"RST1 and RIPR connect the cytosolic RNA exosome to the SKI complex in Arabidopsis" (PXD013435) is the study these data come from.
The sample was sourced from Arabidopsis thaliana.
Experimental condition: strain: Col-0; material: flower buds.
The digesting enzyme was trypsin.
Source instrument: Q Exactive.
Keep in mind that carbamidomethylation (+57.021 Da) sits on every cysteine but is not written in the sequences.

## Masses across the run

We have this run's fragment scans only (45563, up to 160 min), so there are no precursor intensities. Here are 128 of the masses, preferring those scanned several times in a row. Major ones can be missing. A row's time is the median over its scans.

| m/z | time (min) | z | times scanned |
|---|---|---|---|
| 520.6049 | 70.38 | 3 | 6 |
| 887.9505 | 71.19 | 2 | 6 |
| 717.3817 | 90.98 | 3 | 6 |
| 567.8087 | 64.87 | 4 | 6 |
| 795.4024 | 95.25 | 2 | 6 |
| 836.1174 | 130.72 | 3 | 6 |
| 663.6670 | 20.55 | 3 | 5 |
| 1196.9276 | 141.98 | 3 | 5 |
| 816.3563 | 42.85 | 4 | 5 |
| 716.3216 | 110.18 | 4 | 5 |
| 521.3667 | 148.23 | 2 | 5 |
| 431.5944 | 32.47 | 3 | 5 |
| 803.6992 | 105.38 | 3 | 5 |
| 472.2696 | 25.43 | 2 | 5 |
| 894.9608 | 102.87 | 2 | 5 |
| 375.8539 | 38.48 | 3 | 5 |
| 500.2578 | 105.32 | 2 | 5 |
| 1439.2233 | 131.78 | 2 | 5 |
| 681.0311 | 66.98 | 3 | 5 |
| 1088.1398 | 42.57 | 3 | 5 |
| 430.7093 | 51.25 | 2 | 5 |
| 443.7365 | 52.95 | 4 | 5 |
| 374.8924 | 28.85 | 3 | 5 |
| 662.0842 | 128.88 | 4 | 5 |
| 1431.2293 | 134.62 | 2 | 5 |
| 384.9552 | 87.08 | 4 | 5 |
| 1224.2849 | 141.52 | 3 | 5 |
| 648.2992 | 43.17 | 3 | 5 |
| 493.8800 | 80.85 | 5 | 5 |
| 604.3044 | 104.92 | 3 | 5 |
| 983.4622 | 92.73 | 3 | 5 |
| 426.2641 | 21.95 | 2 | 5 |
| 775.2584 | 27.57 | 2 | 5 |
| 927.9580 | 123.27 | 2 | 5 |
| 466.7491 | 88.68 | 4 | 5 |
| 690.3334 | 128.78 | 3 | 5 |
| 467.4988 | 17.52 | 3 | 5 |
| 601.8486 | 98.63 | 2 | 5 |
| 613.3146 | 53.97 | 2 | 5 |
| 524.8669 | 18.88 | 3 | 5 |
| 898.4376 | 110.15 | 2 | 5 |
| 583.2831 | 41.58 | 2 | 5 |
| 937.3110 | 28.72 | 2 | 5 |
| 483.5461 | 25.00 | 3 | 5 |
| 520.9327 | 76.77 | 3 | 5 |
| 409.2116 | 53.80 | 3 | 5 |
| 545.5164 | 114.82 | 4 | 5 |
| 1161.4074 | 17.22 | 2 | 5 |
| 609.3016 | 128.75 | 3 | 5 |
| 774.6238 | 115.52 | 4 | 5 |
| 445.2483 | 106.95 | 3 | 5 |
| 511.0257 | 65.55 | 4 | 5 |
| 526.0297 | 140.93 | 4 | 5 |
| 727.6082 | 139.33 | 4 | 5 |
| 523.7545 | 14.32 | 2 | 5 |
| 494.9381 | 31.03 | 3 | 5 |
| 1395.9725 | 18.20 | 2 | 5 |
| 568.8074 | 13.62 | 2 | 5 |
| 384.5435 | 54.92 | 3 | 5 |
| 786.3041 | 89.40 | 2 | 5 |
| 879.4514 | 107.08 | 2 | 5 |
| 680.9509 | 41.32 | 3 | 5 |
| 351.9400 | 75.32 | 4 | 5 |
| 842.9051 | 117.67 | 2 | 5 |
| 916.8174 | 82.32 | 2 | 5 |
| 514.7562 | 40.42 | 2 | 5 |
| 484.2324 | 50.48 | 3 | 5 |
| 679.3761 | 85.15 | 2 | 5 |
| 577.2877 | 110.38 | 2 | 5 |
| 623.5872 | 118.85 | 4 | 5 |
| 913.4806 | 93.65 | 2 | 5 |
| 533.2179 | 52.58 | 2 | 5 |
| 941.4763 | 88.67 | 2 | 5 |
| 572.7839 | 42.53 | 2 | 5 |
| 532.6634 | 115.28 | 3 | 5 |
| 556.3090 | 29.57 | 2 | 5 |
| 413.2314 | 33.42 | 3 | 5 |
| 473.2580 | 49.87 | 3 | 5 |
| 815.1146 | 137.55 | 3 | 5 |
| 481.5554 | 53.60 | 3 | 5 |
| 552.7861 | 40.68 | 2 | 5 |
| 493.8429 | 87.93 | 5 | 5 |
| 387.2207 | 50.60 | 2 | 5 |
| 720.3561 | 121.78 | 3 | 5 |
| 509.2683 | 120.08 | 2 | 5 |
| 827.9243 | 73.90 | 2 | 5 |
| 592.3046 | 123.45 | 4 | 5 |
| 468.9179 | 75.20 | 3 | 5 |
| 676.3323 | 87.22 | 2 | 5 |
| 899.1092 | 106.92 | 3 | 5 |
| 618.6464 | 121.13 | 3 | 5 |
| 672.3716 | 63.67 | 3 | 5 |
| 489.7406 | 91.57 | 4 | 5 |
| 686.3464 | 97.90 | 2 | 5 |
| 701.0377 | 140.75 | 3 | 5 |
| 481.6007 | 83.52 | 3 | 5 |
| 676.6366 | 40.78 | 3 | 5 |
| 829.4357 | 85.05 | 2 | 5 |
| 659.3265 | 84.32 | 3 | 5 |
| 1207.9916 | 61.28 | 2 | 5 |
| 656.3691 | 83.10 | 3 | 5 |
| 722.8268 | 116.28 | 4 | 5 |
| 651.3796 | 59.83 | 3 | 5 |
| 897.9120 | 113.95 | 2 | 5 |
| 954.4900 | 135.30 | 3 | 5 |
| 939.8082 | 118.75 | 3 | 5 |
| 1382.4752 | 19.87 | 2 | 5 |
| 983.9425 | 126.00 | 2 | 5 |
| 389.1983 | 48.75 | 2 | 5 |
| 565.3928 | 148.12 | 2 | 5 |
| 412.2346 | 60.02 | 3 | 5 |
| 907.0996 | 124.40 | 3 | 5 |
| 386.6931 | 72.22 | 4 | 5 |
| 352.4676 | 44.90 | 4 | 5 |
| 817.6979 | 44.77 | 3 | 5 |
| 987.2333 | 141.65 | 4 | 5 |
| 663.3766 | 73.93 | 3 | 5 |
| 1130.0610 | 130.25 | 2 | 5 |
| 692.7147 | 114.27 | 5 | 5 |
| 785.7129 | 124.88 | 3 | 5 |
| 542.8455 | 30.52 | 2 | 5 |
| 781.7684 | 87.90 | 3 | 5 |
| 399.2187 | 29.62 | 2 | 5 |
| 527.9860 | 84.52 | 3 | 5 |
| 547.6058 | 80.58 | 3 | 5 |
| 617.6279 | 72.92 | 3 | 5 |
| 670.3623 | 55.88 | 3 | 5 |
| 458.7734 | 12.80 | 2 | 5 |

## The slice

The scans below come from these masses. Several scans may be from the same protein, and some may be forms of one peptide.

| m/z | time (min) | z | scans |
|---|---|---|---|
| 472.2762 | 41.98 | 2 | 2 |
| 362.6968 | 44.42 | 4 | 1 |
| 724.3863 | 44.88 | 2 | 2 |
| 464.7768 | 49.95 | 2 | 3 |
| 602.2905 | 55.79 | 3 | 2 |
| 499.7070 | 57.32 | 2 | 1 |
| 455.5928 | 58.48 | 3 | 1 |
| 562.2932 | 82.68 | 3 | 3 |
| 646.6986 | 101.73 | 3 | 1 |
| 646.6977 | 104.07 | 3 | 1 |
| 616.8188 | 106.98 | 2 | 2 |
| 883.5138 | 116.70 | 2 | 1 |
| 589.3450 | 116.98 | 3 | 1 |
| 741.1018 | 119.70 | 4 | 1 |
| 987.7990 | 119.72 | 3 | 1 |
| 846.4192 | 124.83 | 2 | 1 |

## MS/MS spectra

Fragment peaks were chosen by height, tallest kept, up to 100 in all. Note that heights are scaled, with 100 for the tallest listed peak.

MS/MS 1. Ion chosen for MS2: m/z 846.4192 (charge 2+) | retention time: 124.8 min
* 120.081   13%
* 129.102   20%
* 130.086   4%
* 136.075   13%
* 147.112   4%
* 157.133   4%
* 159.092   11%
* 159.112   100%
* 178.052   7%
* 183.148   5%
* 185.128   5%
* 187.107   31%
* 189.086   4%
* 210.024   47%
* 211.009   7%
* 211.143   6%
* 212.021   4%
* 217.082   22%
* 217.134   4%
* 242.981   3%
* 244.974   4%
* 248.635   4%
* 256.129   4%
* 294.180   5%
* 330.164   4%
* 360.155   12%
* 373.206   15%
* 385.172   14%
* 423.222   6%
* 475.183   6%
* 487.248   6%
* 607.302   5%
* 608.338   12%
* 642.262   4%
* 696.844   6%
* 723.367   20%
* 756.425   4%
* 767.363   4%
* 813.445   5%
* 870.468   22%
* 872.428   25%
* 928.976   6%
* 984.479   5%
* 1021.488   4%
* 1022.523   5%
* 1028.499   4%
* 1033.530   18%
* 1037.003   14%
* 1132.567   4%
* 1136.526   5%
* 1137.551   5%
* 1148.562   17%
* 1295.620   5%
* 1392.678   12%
Candidate: LADPFDYGGGLVNPEK
Probability: 99%
What each peak is: 147.112: y1 | 373.206: y3 | 487.248: y4 | 756.425: y7 | 813.445: y8 | 870.468: y9 | 1033.530: y10 | 1148.562: y11 | 1295.620: y12 | 1392.678: y13 | 696.844: y13^2+ | 185.128: b2 | 129.102: y1-H2O | 130.086: y1-NH3 | 157.133: a2 | 360.155: internal-DPF | 475.183: internal-DPFD | 120.081: imm. F | 136.075: imm. Y

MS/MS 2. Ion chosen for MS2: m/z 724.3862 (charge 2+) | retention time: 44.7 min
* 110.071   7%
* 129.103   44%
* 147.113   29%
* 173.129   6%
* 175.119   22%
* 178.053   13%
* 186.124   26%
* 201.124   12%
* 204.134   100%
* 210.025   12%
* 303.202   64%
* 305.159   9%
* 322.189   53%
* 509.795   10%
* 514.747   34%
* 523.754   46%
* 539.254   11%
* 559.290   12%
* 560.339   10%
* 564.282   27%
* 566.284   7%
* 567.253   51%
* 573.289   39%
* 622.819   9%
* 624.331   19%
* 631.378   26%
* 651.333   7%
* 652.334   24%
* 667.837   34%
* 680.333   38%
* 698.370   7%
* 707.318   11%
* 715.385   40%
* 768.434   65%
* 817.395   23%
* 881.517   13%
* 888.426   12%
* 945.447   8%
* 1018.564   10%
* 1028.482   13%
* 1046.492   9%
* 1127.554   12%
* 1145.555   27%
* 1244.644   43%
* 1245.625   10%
Candidate: LSGGDHIHAGTVVGK
Probability: 99%
What each peak is: 147.113: y1 | 204.134: y2 | 303.202: y3 | 560.339: y6 | 631.378: y7 | 768.434: y8 | 881.517: y9 | 1018.564: y10 | 509.795: y10^2+ | 624.331: y13^2+ | 667.837: y14^2+ | 201.124: b2 | 567.253: b6 | 680.333: b7 | 817.395: b8 | 888.426: b9 | 945.447: b10 | 1046.492: b11 | 523.754: b11^2+ | 1145.555: b12 | 573.289: b12^2+ | 1244.644: b13 | 622.819: b13^2+ | 651.333: b14^2+ | 129.103: y1-H2O | 186.124: y2-H2O | 1028.482: b11-H2O | 514.747: b11-H2O^2+ | 1127.554: b12-H2O | 564.282: b12-H2O^2+ | 173.129: a2 | 539.254: a6 | 715.385: parent-H2O^2+ | 322.189: internal-IHA | 110.071: imm. H

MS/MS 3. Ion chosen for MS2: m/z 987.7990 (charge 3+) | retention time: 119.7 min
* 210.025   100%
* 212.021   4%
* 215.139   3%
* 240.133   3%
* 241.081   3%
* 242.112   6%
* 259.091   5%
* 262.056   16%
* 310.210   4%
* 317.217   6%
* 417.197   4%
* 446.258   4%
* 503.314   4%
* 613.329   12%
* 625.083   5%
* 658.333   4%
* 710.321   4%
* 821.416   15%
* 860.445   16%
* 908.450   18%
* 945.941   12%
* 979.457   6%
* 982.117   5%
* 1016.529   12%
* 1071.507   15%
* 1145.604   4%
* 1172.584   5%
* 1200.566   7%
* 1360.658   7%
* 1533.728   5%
Candidate: [Acetyl]-AQPLVKKDDDHDDELEYSPFMGIEK
Probability: 90%
What each peak is: 446.258: y4 | 821.416: y7 | 908.450: y8 | 1071.507: y9 | 1200.566: y10 | 1360.658: y23^2+ | 242.112: b2 | 945.941: b16^2+ | 982.117: parent-NH3^3+ | 310.210: internal-PLV

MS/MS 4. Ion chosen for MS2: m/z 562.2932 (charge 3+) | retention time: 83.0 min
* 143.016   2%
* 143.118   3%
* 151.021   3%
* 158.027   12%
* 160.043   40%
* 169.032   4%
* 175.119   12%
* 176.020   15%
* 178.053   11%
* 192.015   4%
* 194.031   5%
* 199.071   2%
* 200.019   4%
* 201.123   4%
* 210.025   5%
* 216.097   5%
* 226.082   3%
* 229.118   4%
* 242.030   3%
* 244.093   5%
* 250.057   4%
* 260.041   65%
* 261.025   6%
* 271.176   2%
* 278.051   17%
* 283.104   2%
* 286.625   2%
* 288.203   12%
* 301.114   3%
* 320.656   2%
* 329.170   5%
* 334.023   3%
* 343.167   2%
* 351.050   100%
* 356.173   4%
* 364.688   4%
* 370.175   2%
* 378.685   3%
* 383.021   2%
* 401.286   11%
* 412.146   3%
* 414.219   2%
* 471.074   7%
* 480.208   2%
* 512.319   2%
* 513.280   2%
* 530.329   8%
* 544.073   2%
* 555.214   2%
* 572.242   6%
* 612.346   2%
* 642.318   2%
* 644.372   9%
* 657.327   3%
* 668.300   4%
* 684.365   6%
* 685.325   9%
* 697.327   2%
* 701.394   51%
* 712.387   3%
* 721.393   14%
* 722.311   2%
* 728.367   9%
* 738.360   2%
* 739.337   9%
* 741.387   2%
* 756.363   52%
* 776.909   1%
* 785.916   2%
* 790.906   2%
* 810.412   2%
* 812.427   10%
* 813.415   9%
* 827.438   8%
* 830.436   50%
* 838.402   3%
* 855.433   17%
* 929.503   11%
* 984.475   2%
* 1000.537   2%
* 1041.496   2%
Candidate: NEGRDLAVEGNEIIR
Probability: 99%
What each peak is: 175.119: y1 | 288.203: y2 | 401.286: y3 | 530.329: y4 | 644.372: y5 | 701.394: y6 | 830.436: y7 | 929.503: y8 | 1000.537: y9 | 721.393: y13^2+ | 785.916: y14^2+ | 244.093: b2 | 301.114: b3 | 572.242: b5 | 286.625: b5^2+ | 685.325: b6 | 343.167: b6^2+ | 756.363: b7 | 378.685: b7^2+ | 855.433: b8 | 984.475: b9 | 1041.496: b10 | 271.176: y2-NH3 | 512.319: y4-H2O | 684.365: y6-NH3 | 812.427: y7-H2O | 813.415: y7-NH3 | 712.387: y13-H2O^2+ | 776.909: y14-H2O^2+ | 226.082: b2-H2O | 283.104: b3-H2O | 555.214: b5-NH3 | 668.300: b6-NH3 | 738.360: b7-H2O | 739.337: b7-NH3 | 370.175: b7-NH3^2+ | 838.402: b8-NH3 | 216.097: a2 | 657.327: a6 | 728.367: a7 | 827.438: a8 | 201.123: internal-DL-CO | 229.118: internal-DL

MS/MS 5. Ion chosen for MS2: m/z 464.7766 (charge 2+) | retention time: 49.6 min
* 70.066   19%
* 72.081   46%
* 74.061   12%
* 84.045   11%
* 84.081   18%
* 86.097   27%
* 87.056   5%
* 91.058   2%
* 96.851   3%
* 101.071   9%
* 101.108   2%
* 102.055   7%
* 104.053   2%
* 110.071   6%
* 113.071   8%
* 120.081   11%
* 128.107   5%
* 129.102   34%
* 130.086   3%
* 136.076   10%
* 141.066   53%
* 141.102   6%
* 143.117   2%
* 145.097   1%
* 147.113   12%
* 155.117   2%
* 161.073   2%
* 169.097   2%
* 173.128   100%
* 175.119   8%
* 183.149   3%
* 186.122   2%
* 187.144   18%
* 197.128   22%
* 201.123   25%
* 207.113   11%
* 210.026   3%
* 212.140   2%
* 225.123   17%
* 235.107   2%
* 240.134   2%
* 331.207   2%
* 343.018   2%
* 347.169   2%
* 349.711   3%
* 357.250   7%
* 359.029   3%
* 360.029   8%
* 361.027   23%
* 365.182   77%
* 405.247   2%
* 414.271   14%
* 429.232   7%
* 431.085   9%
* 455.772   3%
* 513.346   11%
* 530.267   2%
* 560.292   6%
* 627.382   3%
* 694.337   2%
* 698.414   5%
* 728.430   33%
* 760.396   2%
Candidate: TVTNVGPIK
Probability: 99%
What each peak is: 147.113: y1 | 357.250: y3 | 414.271: y4 | 627.382: y6 | 728.430: y7 | 201.123: b2 | 129.102: y1-H2O | 130.086: y1-NH3 | 405.247: y8-H2O^2+ | 74.061: a1 | 173.128: a2 | 455.772: parent-H2O^2+ | 70.066: imm. P | 72.081: imm. V | 84.081: imm. K-NH3 | 86.097: imm. L/I | 87.056: imm. N | 101.108: imm. K

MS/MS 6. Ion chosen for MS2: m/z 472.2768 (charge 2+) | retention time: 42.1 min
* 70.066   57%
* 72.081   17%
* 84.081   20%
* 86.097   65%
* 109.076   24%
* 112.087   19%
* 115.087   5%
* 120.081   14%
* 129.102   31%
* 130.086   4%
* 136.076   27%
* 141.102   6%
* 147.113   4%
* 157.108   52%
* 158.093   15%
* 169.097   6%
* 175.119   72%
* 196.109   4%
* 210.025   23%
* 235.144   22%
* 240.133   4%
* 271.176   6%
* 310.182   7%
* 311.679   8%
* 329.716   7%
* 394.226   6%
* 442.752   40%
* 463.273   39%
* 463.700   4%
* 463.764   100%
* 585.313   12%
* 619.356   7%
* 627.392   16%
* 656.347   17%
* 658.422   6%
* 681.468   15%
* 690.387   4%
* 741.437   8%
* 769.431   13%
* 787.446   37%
Candidate: RPAPYALR
Probability: 99%
What each peak is: 175.119: y1 | 619.356: y5 | 310.182: y5^2+ | 690.387: y6 | 787.446: y7 | 394.226: y7^2+ | 585.313: b5 | 656.347: b6 | 769.431: b7 | 157.108: y1-H2O | 158.093: y1-NH3 | 271.176: y2-NH3 | 741.437: a7 | 463.273: parent-H2O^2+ | 463.764: parent-NH3^2+ | 141.102: internal-PA-CO | 169.097: internal-PA | 70.066: imm. P | 86.097: imm. L/I | 112.087: imm. R-NH3 | 136.076: imm. Y

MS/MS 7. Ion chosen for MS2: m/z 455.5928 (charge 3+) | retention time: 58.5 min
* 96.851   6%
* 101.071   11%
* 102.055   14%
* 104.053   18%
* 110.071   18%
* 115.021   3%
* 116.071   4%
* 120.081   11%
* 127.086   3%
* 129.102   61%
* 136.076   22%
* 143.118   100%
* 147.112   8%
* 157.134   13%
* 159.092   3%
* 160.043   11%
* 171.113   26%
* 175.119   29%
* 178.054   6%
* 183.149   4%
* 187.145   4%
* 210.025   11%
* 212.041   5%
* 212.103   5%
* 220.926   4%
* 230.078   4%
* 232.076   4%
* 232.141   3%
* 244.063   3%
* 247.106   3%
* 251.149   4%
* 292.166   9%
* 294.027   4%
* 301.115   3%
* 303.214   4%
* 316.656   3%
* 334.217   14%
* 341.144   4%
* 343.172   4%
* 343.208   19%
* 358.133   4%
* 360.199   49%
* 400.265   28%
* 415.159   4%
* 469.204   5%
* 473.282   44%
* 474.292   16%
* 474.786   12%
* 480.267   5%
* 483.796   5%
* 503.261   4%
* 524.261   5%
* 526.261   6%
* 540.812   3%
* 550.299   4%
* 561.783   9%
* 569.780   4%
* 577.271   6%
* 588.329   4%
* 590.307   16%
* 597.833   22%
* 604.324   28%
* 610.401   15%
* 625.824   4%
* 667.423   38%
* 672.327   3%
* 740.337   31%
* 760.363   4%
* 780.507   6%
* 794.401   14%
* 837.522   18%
Candidate: AVNDQGLGPIPKR
Probability: 99%
What each peak is: 175.119: y1 | 303.214: y2 | 400.265: y3 | 610.401: y5 | 667.423: y6 | 334.217: y6^2+ | 780.507: y7 | 837.522: y8 | 540.812: y10^2+ | 597.833: y11^2+ | 171.113: b2 | 474.786: y9-NH3^2+ | 143.118: a2 | 301.115: internal-DQG | 358.133: internal-NDQ | 415.159: internal-NDQG | 101.071: imm. Q

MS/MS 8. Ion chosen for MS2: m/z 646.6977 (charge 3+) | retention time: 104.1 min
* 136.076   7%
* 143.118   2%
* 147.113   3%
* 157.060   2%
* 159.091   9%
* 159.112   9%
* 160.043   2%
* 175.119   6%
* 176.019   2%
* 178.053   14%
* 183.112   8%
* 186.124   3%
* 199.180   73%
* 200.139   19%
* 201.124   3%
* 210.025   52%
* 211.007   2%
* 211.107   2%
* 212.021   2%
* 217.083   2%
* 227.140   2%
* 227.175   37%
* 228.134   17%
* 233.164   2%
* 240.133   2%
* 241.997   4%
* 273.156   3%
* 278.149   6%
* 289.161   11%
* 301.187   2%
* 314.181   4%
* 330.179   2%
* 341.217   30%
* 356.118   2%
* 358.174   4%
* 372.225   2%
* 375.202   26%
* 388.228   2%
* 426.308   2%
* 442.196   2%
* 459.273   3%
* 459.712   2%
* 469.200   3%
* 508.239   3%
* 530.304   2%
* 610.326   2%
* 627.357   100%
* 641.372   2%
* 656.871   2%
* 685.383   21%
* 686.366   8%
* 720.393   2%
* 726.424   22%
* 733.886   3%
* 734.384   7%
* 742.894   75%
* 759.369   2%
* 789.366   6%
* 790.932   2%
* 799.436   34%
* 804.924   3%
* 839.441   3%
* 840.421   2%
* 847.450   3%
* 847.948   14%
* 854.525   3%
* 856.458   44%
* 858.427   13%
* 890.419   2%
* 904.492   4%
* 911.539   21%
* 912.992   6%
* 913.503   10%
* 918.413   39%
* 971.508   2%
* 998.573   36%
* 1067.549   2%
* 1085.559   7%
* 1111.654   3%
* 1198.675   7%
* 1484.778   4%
Candidate: ILNLN[Deamidated]GNSLSGKVPAAVGGR
Probability: 99%
What each peak is: 175.119: y1 | 289.161: y3 | 388.228: y4 | 530.304: y6 | 627.357: y7 | 314.181: y7^2+ | 726.424: y8 | 854.525: y9 | 911.539: y10 | 998.573: y11 | 1111.654: y12 | 656.871: y14^2+ | 685.383: y15^2+ | 1484.778: y16 | 742.894: y16^2+ | 799.436: y17^2+ | 856.458: y18^2+ | 912.992: y19^2+ | 227.175: b2 | 341.217: b3 | 610.326: y7-NH3 | 733.886: y16-H2O^2+ | 734.384: y16-NH3^2+ | 847.450: y18-H2O^2+ | 847.948: y18-NH3^2+ | 904.492: y19-NH3^2+ | 199.180: a2 | 183.112: internal-SL-H2O | 186.124: internal-GK | 200.139: internal-LN-CO | 201.124: internal-SL | 228.134: internal-LN | 240.133: internal-PAA | 273.156: internal-SGK | 372.225: internal-SGKV

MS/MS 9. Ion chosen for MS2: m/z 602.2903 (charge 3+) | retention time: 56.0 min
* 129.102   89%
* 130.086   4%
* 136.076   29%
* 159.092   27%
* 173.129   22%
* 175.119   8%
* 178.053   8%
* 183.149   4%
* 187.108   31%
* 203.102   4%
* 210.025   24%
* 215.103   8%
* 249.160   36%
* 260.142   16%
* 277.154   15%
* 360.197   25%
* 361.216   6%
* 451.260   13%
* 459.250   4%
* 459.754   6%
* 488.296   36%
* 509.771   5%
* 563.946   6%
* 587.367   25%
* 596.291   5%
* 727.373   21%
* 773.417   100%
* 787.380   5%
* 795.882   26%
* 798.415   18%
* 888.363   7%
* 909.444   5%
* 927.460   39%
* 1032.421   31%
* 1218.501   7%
Candidate: DVADRDSESGWVKGQR
Probability: 90%
What each peak is: 175.119: y1 | 360.197: y3 | 488.296: y4 | 587.367: y5 | 459.250: y8^2+ | 795.882: y14^2+ | 563.946: y15^3+ | 215.103: b2 | 888.363: b8 | 1032.421: b10 | 1218.501: b11 | 787.380: y14-NH3^2+ | 187.108: a2 | 596.291: parent-H2O^3+ | 159.092: imm. W

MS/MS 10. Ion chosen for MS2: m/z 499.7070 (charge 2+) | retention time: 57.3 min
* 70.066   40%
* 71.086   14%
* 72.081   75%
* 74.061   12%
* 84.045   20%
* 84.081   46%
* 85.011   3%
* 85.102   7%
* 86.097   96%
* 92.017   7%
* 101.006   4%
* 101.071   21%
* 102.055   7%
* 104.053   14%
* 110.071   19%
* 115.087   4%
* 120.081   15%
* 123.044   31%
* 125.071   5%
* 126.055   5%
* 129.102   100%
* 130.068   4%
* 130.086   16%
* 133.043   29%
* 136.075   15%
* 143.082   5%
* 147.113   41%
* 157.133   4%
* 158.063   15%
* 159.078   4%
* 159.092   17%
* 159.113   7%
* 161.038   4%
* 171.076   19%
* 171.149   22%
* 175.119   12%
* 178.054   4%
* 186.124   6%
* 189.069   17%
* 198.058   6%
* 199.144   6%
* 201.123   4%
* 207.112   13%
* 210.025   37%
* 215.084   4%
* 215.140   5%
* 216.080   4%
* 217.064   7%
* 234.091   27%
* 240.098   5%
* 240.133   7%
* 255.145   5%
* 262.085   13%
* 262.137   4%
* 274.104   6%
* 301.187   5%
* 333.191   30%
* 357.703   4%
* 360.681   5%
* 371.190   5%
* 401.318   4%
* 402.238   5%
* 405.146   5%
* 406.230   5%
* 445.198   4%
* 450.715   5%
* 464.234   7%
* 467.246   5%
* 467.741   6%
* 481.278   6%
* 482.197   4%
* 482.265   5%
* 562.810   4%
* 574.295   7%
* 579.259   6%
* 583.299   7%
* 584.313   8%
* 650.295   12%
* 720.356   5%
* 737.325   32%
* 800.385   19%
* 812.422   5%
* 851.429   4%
Candidate: CTSADMWK
Probability: 99%
What each peak is: 147.113: y1 | 333.191: y2 | 464.234: y3 | 579.259: y4 | 650.295: y5 | 737.325: y6 | 262.085: b2 | 129.102: y1-H2O | 130.086: y1-NH3 | 133.043: a1 | 234.091: a2 | 274.104: internal-SAD | 405.146: internal-SADM | 74.061: imm. T | 84.081: imm. K-NH3 | 104.053: imm. M | 159.092: imm. W

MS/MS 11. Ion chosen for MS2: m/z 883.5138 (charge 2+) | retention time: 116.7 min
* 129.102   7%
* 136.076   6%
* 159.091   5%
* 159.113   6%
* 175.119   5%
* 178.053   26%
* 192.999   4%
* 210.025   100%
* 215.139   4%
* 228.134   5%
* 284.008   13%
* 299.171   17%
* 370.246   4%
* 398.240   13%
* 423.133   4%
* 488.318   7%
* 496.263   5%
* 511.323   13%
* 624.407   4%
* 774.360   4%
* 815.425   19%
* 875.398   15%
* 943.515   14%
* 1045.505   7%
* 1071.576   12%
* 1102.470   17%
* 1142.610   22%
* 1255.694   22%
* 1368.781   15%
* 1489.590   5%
Candidate: GVAAVILAQKPDDLLSR
Probability: 99%
What each peak is: 175.119: y1 | 488.318: y4 | 815.425: y7 | 943.515: y8 | 1071.576: y9 | 1142.610: y10 | 1255.694: y11 | 1368.781: y12 | 228.134: b3 | 299.171: b4 | 398.240: b5 | 511.323: b6 | 624.407: b7 | 129.102: a2 | 370.246: a5

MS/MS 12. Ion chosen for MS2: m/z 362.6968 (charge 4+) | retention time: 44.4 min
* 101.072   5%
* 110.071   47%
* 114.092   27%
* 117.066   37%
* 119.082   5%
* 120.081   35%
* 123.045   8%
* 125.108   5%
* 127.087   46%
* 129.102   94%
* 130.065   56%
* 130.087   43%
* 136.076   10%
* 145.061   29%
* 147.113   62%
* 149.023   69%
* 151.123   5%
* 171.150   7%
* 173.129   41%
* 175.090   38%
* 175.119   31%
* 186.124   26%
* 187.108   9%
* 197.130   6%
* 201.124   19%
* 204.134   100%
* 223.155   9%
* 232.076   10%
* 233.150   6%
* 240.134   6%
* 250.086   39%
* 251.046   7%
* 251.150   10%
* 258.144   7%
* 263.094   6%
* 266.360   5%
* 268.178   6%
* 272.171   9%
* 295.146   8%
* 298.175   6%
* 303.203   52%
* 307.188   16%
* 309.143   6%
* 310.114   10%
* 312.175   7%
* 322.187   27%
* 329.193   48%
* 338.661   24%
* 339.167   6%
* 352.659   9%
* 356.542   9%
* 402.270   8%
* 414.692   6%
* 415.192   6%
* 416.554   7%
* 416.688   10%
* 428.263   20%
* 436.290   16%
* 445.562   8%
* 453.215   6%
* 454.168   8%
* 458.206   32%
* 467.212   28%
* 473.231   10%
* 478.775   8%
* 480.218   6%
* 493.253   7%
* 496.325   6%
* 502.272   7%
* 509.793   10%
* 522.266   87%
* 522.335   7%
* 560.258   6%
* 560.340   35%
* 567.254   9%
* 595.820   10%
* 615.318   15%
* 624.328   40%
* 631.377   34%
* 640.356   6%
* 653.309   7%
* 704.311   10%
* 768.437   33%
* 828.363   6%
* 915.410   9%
Same neutral mass as scan 2, in a different charge state and at about the same time. Recurring here: scan 2's y1, y2, y3, y6, y7, y8, y10^2+ and y13^2+.
Candidate: LSGGDHIHAGTVVGK
Probability: 99%
What each peak is: 147.113: y1 | 204.134: y2 | 303.203: y3 | 402.270: y4 | 560.340: y6 | 631.377: y7 | 768.437: y8 | 509.793: y10^2+ | 595.820: y12^2+ | 624.328: y13^2+ | 416.554: y13^3+ | 445.562: y14^3+ | 201.124: b2 | 258.144: b3 | 567.254: b6 | 473.231: b10^2+ | 129.102: y1-H2O | 130.087: y1-NH3 | 186.124: y2-H2O | 187.108: y2-NH3 | 307.188: y7-H2O^2+ | 615.318: y13-H2O^2+ | 240.134: b3-H2O | 173.129: a2 | 310.114: internal-GDH | 322.187: internal-IHA | 110.071: imm. H

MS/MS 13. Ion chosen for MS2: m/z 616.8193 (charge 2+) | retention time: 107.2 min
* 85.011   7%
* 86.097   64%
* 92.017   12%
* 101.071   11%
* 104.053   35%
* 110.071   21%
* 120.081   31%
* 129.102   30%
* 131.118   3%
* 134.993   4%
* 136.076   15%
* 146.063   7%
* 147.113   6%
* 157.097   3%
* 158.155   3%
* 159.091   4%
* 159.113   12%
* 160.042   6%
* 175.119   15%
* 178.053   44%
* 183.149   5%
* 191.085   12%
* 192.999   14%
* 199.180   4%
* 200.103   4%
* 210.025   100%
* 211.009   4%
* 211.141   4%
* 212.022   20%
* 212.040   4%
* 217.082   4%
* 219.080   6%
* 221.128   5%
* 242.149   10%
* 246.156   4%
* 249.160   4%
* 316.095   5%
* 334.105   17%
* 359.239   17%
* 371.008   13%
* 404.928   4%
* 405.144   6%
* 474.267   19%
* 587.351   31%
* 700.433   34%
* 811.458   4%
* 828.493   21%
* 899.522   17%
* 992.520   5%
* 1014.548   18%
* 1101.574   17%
Candidate: MSDAQLLDIAR
Probability: 99%
What each peak is: 175.119: y1 | 246.156: y2 | 359.239: y3 | 474.267: y4 | 587.351: y5 | 700.433: y6 | 828.493: y7 | 899.522: y8 | 1014.548: y9 | 219.080: b2 | 334.105: b3 | 405.144: b4 | 811.458: y7-NH3 | 316.095: b3-H2O | 191.085: a2 | 200.103: internal-AQ | 242.149: internal-QL | 86.097: imm. L/I | 101.071: imm. Q | 104.053: imm. M

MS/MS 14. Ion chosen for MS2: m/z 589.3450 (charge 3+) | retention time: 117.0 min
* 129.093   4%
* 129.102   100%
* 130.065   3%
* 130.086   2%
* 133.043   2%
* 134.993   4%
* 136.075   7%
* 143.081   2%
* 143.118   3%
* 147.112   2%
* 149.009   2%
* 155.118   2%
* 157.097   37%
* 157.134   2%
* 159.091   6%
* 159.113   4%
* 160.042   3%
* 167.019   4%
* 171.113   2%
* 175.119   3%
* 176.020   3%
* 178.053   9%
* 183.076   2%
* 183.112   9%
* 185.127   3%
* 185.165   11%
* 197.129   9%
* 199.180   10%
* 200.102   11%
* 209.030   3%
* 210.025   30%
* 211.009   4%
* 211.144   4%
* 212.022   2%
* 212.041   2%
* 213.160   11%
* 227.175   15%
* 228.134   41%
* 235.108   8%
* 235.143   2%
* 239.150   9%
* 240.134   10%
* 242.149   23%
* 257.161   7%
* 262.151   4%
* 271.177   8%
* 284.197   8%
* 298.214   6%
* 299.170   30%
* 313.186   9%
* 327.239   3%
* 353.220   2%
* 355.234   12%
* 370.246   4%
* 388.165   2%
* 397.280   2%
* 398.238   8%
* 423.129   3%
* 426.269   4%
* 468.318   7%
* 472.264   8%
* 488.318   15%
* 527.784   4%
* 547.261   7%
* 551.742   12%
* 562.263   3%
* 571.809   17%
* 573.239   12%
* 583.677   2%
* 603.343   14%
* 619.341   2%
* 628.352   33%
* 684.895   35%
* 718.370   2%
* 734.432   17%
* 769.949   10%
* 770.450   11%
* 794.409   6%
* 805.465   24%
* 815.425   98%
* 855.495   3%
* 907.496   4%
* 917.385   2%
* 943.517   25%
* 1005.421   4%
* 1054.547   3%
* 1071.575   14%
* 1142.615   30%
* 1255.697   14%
The same neutral mass as scan 11, in a different charge state and at about the same time. Shared peaks include that scan's b5, y1, y4, y7, y8, y9, y10 and y11.
Candidate: GVAAVILAQKPDDLLSR
Probability: 99%
What each peak is: 175.119: y1 | 262.151: y2 | 488.318: y4 | 603.343: y5 | 718.370: y6 | 815.425: y7 | 943.517: y8 | 472.264: y8^2+ | 1071.575: y9 | 1142.615: y10 | 571.809: y10^2+ | 1255.697: y11 | 628.352: y11^2+ | 684.895: y12^2+ | 734.432: y13^2+ | 769.949: y14^2+ | 805.465: y15^2+ | 157.097: b2 | 228.134: b3 | 299.170: b4 | 398.238: b5 | 1054.547: y9-NH3 | 527.784: y9-NH3^2+ | 619.341: y11-H2O^2+ | 129.102: a2 | 271.177: a4 | 370.246: a5 | 143.081: internal-AA | 143.118: internal-VA-CO | 157.134: internal-LA-CO | 171.113: internal-VA | 185.127: internal-LA | 185.165: internal-VI-CO | 199.180: internal-IL-CO | 200.102: internal-AQ | 213.160: internal-VI | 227.175: internal-IL | 242.149: internal-VAA | 257.161: internal-QK | 284.197: internal-AVI | 298.214: internal-ILA | 313.186: internal-LAQ | 355.234: internal-AAVI | 397.280: internal-AVIL | 426.269: internal-ILAQ | 770.450: y14^2+ isotope

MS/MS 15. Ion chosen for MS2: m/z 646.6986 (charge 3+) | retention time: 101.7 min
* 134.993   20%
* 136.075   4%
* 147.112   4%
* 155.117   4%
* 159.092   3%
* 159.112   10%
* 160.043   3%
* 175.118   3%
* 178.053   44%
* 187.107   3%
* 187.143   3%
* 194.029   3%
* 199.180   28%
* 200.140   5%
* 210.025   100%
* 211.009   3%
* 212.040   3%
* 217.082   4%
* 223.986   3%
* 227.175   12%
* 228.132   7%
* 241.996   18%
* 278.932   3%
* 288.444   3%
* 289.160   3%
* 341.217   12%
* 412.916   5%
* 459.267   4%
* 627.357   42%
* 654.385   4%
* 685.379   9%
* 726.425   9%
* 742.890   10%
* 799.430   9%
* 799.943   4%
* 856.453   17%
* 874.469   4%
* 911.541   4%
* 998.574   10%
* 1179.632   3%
Same precursor as scan 8, but 2 min earlier. Recurring here: scan 8's y7, y8, y10, y11, y15^2+, y16^2+, y17^2+ and y18^2+.
Candidate: ILNLN[Deamidated]GNSLSGKVPAAVGGR
Probability: 98%
What each peak is: 175.118: y1 | 289.160: y3 | 459.267: y5 | 627.357: y7 | 726.425: y8 | 911.541: y10 | 998.574: y11 | 685.379: y15^2+ | 742.890: y16^2+ | 799.430: y17^2+ | 856.453: y18^2+ | 227.175: b2 | 341.217: b3 | 199.180: a2 | 228.132: internal-AVG

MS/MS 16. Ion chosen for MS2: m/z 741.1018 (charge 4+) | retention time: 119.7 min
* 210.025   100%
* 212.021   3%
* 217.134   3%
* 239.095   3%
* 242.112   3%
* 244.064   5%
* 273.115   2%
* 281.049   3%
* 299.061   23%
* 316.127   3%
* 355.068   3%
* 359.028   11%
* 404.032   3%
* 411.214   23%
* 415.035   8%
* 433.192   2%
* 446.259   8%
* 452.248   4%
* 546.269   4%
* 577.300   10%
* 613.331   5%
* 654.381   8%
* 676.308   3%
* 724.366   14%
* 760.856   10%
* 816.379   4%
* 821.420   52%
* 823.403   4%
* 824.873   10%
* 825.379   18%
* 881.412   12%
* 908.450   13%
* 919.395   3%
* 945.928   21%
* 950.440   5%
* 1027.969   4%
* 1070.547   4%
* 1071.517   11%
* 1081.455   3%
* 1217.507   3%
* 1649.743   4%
The same neutral mass as scan 3, in a different charge state and at about the same time. The peaks in common include scan 3's b2, b16^2+, y4, y7, y8 and y9.
Candidate: [Acetyl]-AQPLVKKDDDHDDELEYSPFMGIEK
Probability: 90%
What each peak is: 446.259: y4 | 577.300: y5 | 724.366: y6 | 821.420: y7 | 411.214: y7^2+ | 908.450: y8 | 1071.517: y9 | 242.112: b2 | 452.248: b4 | 824.873: b14^2+ | 881.412: b15^2+ | 945.928: b16^2+ | 433.192: internal-PFMG | 546.269: internal-PFMGI | 825.379: b14^2+ isotope

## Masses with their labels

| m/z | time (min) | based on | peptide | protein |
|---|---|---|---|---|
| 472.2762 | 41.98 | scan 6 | RPAPYALR | RLP4 |
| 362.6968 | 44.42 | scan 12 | LSGGDHIHAGTVVGK | rbcL |
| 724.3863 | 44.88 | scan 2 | LSGGDHIHAGTVVGK | rbcL |
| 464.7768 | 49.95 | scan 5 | TVTNVGPIK | SBT3.13 (or a close relative) |
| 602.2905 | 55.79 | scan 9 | DVADRDSESGWVKGQR | BRR2A |
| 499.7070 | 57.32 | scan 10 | CTSADMWK | SBT3.13 |
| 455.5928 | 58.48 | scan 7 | AVNDQGLGPIPKR | SBT3.13 |
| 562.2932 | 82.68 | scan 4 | NEGRDLAVEGNEIIR | rbcL |
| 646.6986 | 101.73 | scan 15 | ILNLN[Deamidated]GNSLSGKVPAAVGGR | RLP4 |
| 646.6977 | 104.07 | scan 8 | ILNLN[Deamidated]GNSLSGKVPAAVGGR | RLP4 |
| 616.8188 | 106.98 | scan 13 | MSDAQLLDIAR | BRR2A (or a close relative) |
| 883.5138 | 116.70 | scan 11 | GVAAVILAQKPDDLLSR | SBT3.13 |
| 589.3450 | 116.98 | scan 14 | GVAAVILAQKPDDLLSR | SBT3.13 |
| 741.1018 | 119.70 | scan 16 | [Acetyl]-AQPLVKKDDDHDDELEYSPFMGIEK | At4g34450 |
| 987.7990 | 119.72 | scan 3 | [Acetyl]-AQPLVKKDDDHDDELEYSPFMGIEK | At4g34450 |
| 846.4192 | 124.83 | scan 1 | LADPFDYGGGLVNPEK | SBT3.13 (or a close relative) |

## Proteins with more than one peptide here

- Scans 1, 5, 7, 10, 11 and 14: 5 peptides of Subtilisin-like protease SBT3.13 (SBT3.13, Q8GUK4). These scans cover residues 171-183, 295-302, 438-454, 601-616 and 684-692 of its 766 residues. 2 of the peptides could also come from a close relative.
- Scans 2, 4 and 12: 2 peptides of Ribulose bisphosphate carboxylase large chain (rbcL, O03042). These scans cover residues 320-334 and 432-446 of its 479 residues.
- Scans 6, 8 and 15: 2 peptides of Receptor-like protein 4 (RLP4, F4HWL3). These scans cover residues 23-30 and 497-516 of its 626 residues.
- Scans 9 and 13: 2 peptides of DExH-box ATP-dependent RNA helicase DExH12 (BRR2A, Q9SYP1). These scans cover residues 416-431 and 2029-2039 of its 2171 residues. 1 of the peptides could also come from a close relative.